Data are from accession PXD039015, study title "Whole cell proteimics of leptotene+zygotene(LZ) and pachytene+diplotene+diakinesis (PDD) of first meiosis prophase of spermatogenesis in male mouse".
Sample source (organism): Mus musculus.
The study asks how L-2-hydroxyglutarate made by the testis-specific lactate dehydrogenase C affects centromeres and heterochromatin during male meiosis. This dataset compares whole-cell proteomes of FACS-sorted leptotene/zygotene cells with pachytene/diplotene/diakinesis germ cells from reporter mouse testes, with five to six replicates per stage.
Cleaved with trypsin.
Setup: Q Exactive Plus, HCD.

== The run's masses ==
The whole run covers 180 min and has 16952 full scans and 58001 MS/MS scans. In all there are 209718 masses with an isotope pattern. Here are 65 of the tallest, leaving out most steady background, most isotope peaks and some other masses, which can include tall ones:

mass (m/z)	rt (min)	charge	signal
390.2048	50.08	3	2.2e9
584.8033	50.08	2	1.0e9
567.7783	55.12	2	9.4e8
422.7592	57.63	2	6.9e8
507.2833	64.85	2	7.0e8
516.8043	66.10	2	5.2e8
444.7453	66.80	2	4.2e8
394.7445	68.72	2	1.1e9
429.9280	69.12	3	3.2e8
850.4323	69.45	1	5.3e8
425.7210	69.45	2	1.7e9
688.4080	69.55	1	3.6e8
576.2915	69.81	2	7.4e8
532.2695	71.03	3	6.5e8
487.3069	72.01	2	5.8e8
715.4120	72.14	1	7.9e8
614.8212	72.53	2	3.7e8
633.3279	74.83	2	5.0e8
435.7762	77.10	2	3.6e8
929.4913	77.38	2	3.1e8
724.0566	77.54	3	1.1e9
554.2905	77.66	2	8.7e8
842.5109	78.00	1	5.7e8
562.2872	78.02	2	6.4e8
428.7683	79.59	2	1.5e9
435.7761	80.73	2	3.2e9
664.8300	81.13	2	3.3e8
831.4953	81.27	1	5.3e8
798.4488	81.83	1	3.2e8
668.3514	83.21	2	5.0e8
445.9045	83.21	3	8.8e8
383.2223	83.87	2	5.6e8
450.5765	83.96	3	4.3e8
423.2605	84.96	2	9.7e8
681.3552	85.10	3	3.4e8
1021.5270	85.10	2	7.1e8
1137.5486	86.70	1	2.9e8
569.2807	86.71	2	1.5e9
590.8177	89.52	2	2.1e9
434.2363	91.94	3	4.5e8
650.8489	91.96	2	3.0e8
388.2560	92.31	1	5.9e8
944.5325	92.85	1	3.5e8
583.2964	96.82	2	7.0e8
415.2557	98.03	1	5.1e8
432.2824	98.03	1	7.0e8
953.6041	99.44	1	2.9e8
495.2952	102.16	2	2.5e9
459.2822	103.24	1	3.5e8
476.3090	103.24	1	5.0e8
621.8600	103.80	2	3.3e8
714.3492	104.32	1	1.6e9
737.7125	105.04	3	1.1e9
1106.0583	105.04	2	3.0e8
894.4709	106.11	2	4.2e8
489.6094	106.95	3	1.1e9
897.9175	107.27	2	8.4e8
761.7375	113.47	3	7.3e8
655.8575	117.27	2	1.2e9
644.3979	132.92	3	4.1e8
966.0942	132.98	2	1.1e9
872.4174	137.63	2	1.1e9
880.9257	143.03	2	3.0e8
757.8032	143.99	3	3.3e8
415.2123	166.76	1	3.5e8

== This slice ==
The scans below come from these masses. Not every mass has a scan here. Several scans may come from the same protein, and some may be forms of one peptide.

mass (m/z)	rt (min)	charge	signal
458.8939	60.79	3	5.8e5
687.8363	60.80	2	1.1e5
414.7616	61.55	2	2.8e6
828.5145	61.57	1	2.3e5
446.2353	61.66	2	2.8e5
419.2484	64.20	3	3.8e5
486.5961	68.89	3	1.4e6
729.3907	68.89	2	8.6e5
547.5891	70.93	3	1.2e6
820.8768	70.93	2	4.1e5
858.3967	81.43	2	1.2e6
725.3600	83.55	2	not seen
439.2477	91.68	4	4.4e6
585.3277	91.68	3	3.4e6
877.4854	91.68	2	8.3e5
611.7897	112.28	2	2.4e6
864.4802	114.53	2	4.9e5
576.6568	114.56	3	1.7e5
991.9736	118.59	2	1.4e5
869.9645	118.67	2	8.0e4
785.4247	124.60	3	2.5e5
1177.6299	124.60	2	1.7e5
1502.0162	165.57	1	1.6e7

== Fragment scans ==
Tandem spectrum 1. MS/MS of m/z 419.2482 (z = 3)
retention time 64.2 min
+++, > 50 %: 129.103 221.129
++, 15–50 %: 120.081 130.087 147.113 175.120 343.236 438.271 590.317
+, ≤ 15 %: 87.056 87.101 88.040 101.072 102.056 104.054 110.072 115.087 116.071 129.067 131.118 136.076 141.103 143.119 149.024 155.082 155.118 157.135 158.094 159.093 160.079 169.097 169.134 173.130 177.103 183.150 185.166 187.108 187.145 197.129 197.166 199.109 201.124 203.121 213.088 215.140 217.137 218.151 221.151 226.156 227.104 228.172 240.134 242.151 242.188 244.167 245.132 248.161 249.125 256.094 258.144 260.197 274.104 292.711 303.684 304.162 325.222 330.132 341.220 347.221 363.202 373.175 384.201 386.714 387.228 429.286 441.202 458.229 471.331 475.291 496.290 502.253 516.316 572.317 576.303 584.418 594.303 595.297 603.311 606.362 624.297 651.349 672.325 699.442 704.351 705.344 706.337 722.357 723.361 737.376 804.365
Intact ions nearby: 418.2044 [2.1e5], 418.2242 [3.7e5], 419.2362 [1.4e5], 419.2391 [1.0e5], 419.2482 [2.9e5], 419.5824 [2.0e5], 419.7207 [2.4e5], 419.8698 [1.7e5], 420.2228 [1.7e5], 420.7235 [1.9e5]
What each peak is:
- y(1)+, 147.113
- y(3)+, 343.236
- y(4)+, 471.331
- y(5)+, 584.418
- y(5)++, 292.711
- y(6)+, 699.442
- b(2)+, 228.172
- b(4)+, 458.229
- b(6)+, 672.325
- y(1)-H2O+, 129.103
- y(1)-NH3+, 130.087
- y(3)-H2O+, 325.222
- y(6)-H2O++, 341.220
- b(4)-NH3+, 441.202
- b(7)-H2O++, 384.201
- imm(D), 88.040
First choice: KVDDVDIKPVK (0.90)

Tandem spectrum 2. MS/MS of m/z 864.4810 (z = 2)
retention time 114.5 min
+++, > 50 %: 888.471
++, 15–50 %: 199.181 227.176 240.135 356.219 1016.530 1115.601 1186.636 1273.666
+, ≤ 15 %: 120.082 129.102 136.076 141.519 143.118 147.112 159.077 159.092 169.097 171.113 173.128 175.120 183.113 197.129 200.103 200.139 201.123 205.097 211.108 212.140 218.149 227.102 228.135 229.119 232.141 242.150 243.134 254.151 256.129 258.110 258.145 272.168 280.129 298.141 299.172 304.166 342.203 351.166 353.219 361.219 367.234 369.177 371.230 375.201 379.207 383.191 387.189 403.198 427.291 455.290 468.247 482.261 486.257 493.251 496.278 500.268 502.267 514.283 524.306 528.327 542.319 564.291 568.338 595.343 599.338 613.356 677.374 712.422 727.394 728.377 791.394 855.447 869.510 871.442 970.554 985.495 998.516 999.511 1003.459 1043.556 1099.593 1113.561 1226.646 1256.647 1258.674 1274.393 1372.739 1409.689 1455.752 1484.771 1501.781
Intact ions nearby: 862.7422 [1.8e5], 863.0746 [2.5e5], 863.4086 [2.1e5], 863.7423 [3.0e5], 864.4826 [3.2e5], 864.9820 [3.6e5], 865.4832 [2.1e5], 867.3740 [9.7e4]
What each peak is:
- y(1)+, 175.120
- y(2)+, 232.141
- y(3)+, 379.207
- y(4)+, 493.251
- y(5)+, 564.291
- y(6)+, 677.374
- y(8)+, 888.471
- y(9)+, 1016.530
- y(10)+, 1115.601
- y(11)+, 1186.636
- y(12)+, 1273.666
- y(13)+, 1372.739
- y(14)+, 1501.781
- b(2)+, 227.176
- b(3)+, 356.219
- b(4)+, 455.290
- b(5)+, 542.319
- b(6)+, 613.356
- b(7)+, 712.422
- y(8)-NH3+, 871.442
- y(9)-NH3+, 999.511
- y(12)-NH3+, 1256.647
- b(5)-H2O+, 524.306
- b(6)-H2O+, 595.343
- a(2)+, 199.181
- a(4)+, 427.291
- int(AV-CO), 143.118
- int(SA), 159.077
- int(AV), 171.113
- int(VQ-CO), 200.139
- int(EV-CO), 201.123
- int(FG), 205.097
- int(EV-H2O), 211.108
- int(VQ), 228.135
- int(EV), 229.119
- int(VSA-H2O), 240.135
- int(IE), 243.134
- int(VSA), 258.145
- int(AVQ), 299.172
- int(IEV), 342.203
- int(EVSA), 387.189
- imm(F), 120.082
First choice: LIEVSAVQPNIANFGR (0.99)

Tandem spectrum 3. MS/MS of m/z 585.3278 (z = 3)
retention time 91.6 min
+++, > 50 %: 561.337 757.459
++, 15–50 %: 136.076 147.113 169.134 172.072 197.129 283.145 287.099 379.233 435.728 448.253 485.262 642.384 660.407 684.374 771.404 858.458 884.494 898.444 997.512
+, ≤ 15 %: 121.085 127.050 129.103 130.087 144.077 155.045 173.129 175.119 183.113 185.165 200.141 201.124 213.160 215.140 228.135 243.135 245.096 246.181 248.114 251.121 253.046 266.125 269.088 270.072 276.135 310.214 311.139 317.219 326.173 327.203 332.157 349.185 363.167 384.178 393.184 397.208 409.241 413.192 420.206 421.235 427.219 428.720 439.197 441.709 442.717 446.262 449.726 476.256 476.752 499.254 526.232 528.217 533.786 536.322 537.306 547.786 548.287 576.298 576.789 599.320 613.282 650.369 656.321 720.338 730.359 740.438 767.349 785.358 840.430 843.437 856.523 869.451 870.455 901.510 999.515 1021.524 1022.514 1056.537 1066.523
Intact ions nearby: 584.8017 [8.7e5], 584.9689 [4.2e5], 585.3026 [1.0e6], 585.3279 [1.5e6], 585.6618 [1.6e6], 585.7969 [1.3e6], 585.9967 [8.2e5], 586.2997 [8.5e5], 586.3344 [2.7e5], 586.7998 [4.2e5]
What each peak is:
- y(1)+, 175.119
- y(3)+, 349.185
- y(4)+, 448.253
- y(5)+, 561.337
- y(6)+, 660.407
- y(7)+, 757.459
- y(7)++, 379.233
- y(8)+, 856.523
- b(3)+, 266.125
- b(4)+, 413.192
- b(5)+, 528.217
- b(6)+, 656.321
- b(7)+, 785.358
- b(7)++, 393.184
- b(8)+, 898.444
- b(8)++, 449.726
- b(9)+, 997.512
- b(10)++, 547.786
- y(3)-NH3+, 332.157
- y(7)-NH3+, 740.438
- b(3)-H2O+, 248.114
- b(7)-H2O+, 767.349
- b(7)-H2O++, 384.178
- a(8)+, 870.455
- int(IVP), 310.214
- b(10)++ iso1, 548.287
First choice: AGHFDKEIVPVLVSSR (0.99)
Likely interfering peptide: NGDLSFQYVK (2+, m/z 585.80): y(1)+ 147.113, b(2)+ 172.072, y(2)+ 246.181, b(3)+ 287.099, y(4)+ 537.306, y(5)+ 684.374, y(6)+ 771.404, y(7)+ 884.494, y(8)+ 999.515, y(9)+ 1056.537

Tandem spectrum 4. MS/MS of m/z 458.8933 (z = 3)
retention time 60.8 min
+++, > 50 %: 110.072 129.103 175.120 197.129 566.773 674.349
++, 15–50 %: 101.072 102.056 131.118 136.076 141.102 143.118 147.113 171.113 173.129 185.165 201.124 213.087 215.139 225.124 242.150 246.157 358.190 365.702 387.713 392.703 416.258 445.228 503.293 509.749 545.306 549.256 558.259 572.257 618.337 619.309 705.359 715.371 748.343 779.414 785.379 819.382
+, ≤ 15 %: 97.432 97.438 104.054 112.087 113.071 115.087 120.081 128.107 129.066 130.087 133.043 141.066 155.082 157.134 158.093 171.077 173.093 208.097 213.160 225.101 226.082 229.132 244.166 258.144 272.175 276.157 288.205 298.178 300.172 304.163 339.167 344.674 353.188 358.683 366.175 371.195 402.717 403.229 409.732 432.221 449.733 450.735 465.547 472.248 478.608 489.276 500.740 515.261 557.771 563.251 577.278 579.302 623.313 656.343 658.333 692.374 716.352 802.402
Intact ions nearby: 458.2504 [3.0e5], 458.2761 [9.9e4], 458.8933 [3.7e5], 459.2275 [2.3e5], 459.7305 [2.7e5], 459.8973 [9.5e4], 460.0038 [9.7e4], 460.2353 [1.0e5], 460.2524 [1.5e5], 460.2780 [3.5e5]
What each peak is:
- y(1)+, 175.120
- y(2)+, 246.157
- y(4)+, 416.258
- y(5)+, 503.293
- y(7)++, 387.713
- y(8)++, 445.228
- y(9)++, 509.749
- y(10)++, 566.773
- y(11)++, 623.313
- y(1)-NH3+, 158.093
- y(2)-NH3+, 229.132
- y(9)-H2O++, 500.740
- y(10)-H2O++, 557.771
- y(10)-NH3++, 558.259
- b(2)-H2O+, 225.124
- b(3)-H2O+, 339.167
- a(1)+, 102.056
- a(2)+, 215.139
- int(GIA), 242.150
- int(SGI), 258.144
- imm(R-NH3), 112.087
First choice: ELNEDRDSGIAR (0.99)

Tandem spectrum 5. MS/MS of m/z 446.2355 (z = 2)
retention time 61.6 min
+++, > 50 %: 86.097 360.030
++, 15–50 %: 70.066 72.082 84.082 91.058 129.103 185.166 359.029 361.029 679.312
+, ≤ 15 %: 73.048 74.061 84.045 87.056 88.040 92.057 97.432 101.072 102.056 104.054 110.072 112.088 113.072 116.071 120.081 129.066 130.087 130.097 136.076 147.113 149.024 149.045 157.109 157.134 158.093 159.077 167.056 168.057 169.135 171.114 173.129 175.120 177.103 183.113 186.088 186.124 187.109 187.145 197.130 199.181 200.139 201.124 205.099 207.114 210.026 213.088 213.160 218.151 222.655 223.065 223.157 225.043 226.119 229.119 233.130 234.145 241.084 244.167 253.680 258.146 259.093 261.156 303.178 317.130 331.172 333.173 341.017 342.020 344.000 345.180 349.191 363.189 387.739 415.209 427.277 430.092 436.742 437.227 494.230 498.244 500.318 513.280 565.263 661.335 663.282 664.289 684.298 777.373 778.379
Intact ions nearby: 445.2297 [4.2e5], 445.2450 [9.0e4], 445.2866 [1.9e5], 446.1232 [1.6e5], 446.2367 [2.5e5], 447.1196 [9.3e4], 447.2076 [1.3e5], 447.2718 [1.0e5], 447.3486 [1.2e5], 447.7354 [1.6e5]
What each peak is:
- y(1)+, 147.113
- y(2)+, 234.145
- y(3)+, 363.189
- y(4)+, 494.230
- y(5)+, 565.263
- y(6)+, 679.312
- y(7)+, 778.379
- b(2)+, 213.160
- y(1)-H2O+, 129.103
- y(1)-NH3+, 130.087
- y(3)-H2O+, 345.180
- a(2)+, 185.166
- prec-H2O++, 437.227
- int(NAM), 317.130
- imm(V), 72.082
- imm(E-H2O), 84.045
- imm(K-NH3), 84.082
- imm(L/I), 86.097
- imm(N), 87.056
- imm(E), 102.056
- imm(M), 104.054
First choice: LVNAMESK (0.99)

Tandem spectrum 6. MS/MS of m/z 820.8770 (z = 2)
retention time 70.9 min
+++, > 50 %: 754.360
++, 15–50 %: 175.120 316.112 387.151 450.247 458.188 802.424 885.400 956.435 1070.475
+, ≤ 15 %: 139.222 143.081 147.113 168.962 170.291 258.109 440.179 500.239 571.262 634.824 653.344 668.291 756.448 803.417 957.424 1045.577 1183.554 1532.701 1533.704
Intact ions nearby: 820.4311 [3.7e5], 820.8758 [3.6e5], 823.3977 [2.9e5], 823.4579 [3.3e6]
What each peak is:
- y(1)+, 175.120
- y(7)+, 754.360
- y(8)+, 885.400
- y(9)+, 956.435
- y(10)+, 1070.475
- y(11)+, 1183.554
- b(2)+, 143.081
- b(3)+, 258.109
- b(4)+, 387.151
- b(5)+, 458.188
- b(5)-H2O+, 440.179
- b(7)-NH3+, 668.291
- int(ADE), 316.112
First choice: AADEALNAMPSNGSHR (0.99)

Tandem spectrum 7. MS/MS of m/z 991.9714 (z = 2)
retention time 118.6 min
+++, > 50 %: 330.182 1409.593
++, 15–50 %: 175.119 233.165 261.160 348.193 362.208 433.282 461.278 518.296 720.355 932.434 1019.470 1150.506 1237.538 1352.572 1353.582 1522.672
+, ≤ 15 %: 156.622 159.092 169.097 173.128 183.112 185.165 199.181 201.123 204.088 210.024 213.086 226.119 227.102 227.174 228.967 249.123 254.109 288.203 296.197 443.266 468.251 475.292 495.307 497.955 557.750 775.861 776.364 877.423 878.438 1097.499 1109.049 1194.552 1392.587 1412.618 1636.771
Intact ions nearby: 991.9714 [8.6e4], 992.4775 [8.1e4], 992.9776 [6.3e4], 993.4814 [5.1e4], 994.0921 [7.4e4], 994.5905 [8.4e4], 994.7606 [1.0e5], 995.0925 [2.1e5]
What each peak is:
- y(1)+, 175.119
- y(2)+, 288.203
- y(4)+, 518.296
- y(6)+, 720.355
- y(8)+, 932.434
- y(9)+, 1019.470
- y(10)+, 1150.506
- y(11)+, 1237.538
- y(12)+, 1352.572
- y(13)+, 1409.593
- y(14)+, 1522.672
- b(2)+, 201.123
- b(3)+, 348.193
- b(4)+, 461.278
- b(2)-H2O+, 183.112
- b(3)-H2O+, 330.182
- b(4)-H2O+, 443.266
- a(2)+, 173.128
- a(4)+, 433.282
- int(LI-CO), 199.181
- int(PD), 213.086
- int(LI), 227.174
- int(FL-CO), 233.165
- int(TF), 249.123
- int(FL), 261.160
- int(TFL), 362.208
- int(TFLI), 475.292
- y(12)+ iso1, 1353.582
First choice: VTFLIGDSMSPDSDTELR (0.90)

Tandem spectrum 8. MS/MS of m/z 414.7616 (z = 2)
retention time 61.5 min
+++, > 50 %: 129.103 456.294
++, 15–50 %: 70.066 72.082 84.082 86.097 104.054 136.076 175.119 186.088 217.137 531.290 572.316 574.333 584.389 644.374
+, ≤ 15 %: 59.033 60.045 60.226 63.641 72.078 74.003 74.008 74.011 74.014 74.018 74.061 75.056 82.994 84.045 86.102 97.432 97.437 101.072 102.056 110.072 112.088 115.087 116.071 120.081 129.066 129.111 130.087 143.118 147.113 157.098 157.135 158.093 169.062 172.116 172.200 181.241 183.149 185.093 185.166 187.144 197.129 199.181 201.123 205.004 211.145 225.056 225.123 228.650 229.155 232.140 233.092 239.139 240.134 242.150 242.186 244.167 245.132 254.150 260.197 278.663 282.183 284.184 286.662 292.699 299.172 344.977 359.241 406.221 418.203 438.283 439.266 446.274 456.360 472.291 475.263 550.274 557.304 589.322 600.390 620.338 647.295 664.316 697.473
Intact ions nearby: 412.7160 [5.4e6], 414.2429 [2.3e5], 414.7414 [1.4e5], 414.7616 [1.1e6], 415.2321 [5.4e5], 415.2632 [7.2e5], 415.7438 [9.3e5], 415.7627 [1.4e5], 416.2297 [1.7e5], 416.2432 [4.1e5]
What each peak is:
- y(1)+, 175.119
- y(3)+, 359.241
- y(4)+, 456.294
- y(4)++, 228.650
- y(5)+, 584.389
- y(5)++, 292.699
- y(6)+, 697.473
- b(2)+, 245.132
- y(1)-NH3+, 158.093
- y(4)-H2O+, 438.283
- y(4)-NH3+, 439.266
- y(5)-NH3++, 284.184
- a(2)+, 217.137
- int(PLA), 282.183
- imm(P), 70.066
- imm(K-NH3), 84.082
- imm(L/I), 86.097
- imm(M), 104.054
- imm(R-NH3), 112.088
First choice: MLKPLAR (0.90)

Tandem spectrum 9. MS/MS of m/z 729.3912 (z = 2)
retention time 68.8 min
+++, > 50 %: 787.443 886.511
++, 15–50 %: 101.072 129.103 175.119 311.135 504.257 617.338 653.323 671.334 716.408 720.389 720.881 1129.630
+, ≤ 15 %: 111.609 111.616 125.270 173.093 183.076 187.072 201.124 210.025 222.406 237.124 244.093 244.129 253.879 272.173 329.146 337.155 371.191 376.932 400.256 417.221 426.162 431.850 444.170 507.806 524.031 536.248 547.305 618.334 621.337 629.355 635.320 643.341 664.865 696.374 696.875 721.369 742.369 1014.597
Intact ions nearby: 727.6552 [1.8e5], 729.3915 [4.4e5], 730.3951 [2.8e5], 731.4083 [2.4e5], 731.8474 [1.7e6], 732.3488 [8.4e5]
What each peak is:
- y(1)+, 175.119
- y(3)+, 417.221
- y(4)+, 504.257
- y(5)+, 617.338
- y(6)+, 716.408
- y(7)+, 787.443
- y(8)+, 886.511
- y(9)+, 1014.597
- y(9)++, 507.806
- y(10)+, 1129.630
- y(11)++, 629.355
- y(12)++, 664.865
- b(3)+, 329.146
- b(4)+, 444.170
- b(6)+, 671.334
- b(7)+, 742.369
- b(2)-H2O+, 183.076
- b(3)-H2O+, 311.135
- b(4)-H2O+, 426.162
- b(6)-H2O+, 653.323
- a(2)+, 173.093
- a(6)+, 643.341
- prec-H2O++, 720.389
- prec-NH3++, 720.881
- int(LS), 201.124
- int(QD), 244.093
- int(DK), 244.129
- imm(Q), 101.072
First choice: EAQDKVAVLSQNR (0.99)

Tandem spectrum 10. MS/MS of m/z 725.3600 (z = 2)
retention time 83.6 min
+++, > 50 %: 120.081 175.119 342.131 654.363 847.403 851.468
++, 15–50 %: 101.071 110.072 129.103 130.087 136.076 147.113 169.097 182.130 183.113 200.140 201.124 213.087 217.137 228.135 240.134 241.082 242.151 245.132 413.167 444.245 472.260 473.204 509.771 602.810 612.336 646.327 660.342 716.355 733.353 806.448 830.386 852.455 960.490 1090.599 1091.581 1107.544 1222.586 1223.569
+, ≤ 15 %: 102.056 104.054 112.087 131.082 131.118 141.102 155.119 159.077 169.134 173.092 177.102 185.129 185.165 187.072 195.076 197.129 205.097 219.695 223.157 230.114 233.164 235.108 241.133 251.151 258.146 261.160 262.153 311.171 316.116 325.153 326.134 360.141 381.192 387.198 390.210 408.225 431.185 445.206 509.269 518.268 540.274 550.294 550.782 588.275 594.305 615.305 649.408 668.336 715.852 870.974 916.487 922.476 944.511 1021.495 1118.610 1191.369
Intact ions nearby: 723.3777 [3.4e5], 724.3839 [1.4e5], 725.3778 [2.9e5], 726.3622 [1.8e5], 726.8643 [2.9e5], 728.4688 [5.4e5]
What each peak is:
- y(1)+, 175.119
- y(2)+, 262.153
- y(3)+, 390.210
- y(4)+, 518.268
- y(5)+, 646.327
- y(6)+, 733.353
- y(7)+, 847.403
- y(8)+, 960.490
- y(9)+, 1107.544
- y(10)+, 1222.586
- b(2)+, 228.135
- y(7)-NH3+, 830.386
- b(3)-H2O+, 325.153
- b(3)-NH3+, 326.134
- b(4)-NH3+, 473.204
- a(1)+, 101.071
- a(2)+, 200.140
- prec-H2O++, 716.355
- imm(R-NH3), 112.087
- imm(F), 120.081
First choice: QVDFLNSQQQSR (0.99)

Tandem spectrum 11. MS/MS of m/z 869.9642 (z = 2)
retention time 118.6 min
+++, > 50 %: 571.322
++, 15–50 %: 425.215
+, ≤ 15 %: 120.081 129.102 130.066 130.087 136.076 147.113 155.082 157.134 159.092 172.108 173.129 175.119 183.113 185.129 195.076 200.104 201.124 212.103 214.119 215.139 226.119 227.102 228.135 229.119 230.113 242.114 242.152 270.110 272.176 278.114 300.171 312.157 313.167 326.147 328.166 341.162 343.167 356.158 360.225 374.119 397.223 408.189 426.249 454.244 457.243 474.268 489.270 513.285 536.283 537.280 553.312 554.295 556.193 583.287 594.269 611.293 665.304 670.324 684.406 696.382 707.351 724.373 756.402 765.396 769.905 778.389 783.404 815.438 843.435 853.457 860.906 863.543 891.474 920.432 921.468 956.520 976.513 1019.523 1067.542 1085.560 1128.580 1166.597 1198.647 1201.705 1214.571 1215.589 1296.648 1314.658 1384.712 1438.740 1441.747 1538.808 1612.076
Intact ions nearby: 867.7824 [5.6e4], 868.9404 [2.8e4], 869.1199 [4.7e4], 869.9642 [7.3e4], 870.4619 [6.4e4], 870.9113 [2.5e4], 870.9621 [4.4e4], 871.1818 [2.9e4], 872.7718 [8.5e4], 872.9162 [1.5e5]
What each peak is:
- y(1)+, 175.119
- y(7)+, 756.402
- y(8)+, 843.435
- y(9)+, 956.520
- y(10)+, 1085.560
- y(11)+, 1198.647
- y(12)+, 1384.712
- y(13)+, 1441.747
- y(14)+, 1538.808
- y(14)++, 769.905
- b(2)+, 201.124
- b(7)+, 783.404
- y(10)-H2O+, 1067.542
- b(2)-H2O+, 183.113
- b(7)-H2O+, 765.396
- a(2)+, 173.129
- int(PGG), 212.103
- int(SPG), 242.114
- int(PGW), 341.162
- int(PGWL), 454.244
- int(PGWLE), 583.287
- imm(W), 159.092
First choice: LSPGWLELSPGGQLER (0.98)

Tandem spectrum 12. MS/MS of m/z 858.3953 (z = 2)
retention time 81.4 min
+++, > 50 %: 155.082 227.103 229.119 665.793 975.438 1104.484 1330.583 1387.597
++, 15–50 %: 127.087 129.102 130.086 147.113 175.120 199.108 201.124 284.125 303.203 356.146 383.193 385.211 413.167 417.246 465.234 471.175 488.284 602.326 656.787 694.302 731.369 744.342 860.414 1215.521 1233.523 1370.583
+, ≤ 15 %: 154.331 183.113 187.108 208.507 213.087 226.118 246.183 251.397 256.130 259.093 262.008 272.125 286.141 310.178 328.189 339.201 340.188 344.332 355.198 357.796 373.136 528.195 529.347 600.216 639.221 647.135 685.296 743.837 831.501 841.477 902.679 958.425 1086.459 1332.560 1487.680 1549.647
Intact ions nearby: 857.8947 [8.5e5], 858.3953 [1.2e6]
What each peak is:
- y(1)+, 147.113
- y(2)+, 246.183
- y(3)+, 303.203
- y(4)+, 417.246
- y(5)+, 488.284
- y(6)+, 602.326
- y(7)+, 731.369
- y(8)+, 860.414
- y(9)+, 975.438
- y(10)+, 1104.484
- y(11)+, 1233.523
- y(12)+, 1330.583
- y(12)++, 665.793
- y(13)+, 1387.597
- y(13)++, 694.302
- y(14)++, 743.837
- b(2)+, 229.119
- b(3)+, 328.189
- b(4)+, 385.211
- y(1)-H2O+, 129.102
- y(1)-NH3+, 130.086
- y(11)-H2O+, 1215.521
- y(12)-H2O++, 656.787
- y(13)-NH3+, 1370.583
- y(13)-H2O++, 685.296
- b(3)-H2O+, 310.178
- a(2)+, 201.124
- int(GP-CO), 127.087
- int(GP), 155.082
- int(PE-CO), 199.108
- int(PE), 227.103
- int(EE), 259.093
- int(DVG), 272.125
- int(GPE), 284.125
- int(PEE), 356.146
- int(EEN), 373.136
- int(VGPE), 383.193
- int(GPEE), 413.167
- int(PEED), 471.175
- int(PEEDE), 600.216
- y(14)++ iso1, 744.342
First choice: LDVGPEEDEENANGVK with an M+1 precursor (0.99)

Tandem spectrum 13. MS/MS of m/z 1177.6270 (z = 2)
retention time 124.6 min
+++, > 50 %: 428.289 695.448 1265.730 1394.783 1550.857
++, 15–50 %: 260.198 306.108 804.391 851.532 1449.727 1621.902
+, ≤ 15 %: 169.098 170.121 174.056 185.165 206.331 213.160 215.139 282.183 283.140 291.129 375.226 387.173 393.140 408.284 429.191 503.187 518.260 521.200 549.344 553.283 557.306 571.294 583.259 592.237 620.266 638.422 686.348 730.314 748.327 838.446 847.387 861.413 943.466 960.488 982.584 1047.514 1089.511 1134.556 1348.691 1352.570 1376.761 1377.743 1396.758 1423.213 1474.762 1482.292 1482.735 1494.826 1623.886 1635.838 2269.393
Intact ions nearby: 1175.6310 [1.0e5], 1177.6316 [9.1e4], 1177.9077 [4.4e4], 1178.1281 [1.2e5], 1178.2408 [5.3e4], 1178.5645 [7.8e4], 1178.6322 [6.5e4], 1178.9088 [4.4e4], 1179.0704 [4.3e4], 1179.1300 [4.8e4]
What each peak is:
- y(2)+, 260.198
- y(4)+, 428.289
- y(6)+, 638.422
- y(7)+, 695.448
- y(9)+, 851.532
- y(10)+, 982.584
- y(13)+, 1265.730
- y(14)+, 1394.783
- y(16)+, 1550.857
- y(17)+, 1621.902
- b(2)+, 213.160
- b(4)+, 518.260
- b(7)+, 804.391
- b(8)+, 861.413
- b(9)+, 960.488
- b(10)+, 1089.511
- y(14)-H2O+, 1376.761
- y(14)-NH3+, 1377.743
- b(3)-H2O+, 282.183
- b(9)-NH3+, 943.466
- a(2)+, 185.165
- int(PA), 169.098
- int(SW[Dioxidation]), 306.108
- int(SW[Dioxidation]S), 393.140
- int(SW[Dioxidation]SQ), 521.200
- int(PSVMGV), 571.294
First choice: IVSW[Dioxidation]SQAGVEPSVMGVGPIPAIK (0.90)

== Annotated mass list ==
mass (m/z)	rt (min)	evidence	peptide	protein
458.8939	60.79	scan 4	ELNEDRDSGIAR	Fnip1
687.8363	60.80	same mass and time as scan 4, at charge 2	ELNEDRDSGIAR	Fnip1
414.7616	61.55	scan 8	MLKPLAR	Acat2
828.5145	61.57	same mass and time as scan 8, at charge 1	MLKPLAR	Acat2
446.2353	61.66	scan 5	LVNAMESK	Cep290
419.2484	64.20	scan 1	KVDDVDIKPVK	Cep290
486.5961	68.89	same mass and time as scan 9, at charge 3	EAQDKVAVLSQNR	Acat2
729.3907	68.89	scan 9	EAQDKVAVLSQNR	Acat2
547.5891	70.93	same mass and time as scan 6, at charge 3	AADEALNAMPSNGSHR	Stim1
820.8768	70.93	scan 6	AADEALNAMPSNGSHR	Stim1
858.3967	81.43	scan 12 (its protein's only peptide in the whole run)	LDVGPEEDEENANGVK with an M+1 precursor	Rhox2d (rests on one peptide)
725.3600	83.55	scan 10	QVDFLNSQQQSR	Cep290
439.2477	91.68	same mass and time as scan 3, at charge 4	AGHFDKEIVPVLVSSR	Acat2
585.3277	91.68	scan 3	AGHFDKEIVPVLVSSR	Acat2
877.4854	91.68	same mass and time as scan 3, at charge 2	AGHFDKEIVPVLVSSR	Acat2
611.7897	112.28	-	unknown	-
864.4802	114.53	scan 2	LIEVSAVQPNIANFGR	Fnip1
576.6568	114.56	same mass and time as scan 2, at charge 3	LIEVSAVQPNIANFGR	Fnip1
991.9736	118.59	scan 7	VTFLIGDSMSPDSDTELR	Fnip1
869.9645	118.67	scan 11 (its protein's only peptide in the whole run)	LSPGWLELSPGGQLER	Telo2 (rests on one peptide)
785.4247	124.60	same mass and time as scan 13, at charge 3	IVSW[Dioxidation]SQAGVEPSVMGVGPIPAIK	Acat2
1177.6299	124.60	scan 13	IVSW[Dioxidation]SQAGVEPSVMGVGPIPAIK	Acat2
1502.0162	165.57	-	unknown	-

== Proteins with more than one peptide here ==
- Scans 1, 5 and 10: 3 peptides of Centrosomal protein of 290 kDa (Cep290, Q6A078). These scans cover residues 676-683, 1159-1170 and 1885-1895 of its 2472 residues.
- Scans 2, 4 and 7: 3 peptides of Folliculin-interacting protein 1 (Fnip1, Q68FD7). These scans cover residues 247-258, 751-768 and 982-997 of its 1165 residues.
- Scans 3, 8, 9 and 13: 4 peptides of Acetyl-CoA acetyltransferase, cytosolic (Acat2, Q8CAY6). These scans cover residues 176-188, 195-210 and 273-302 of its 397 residues.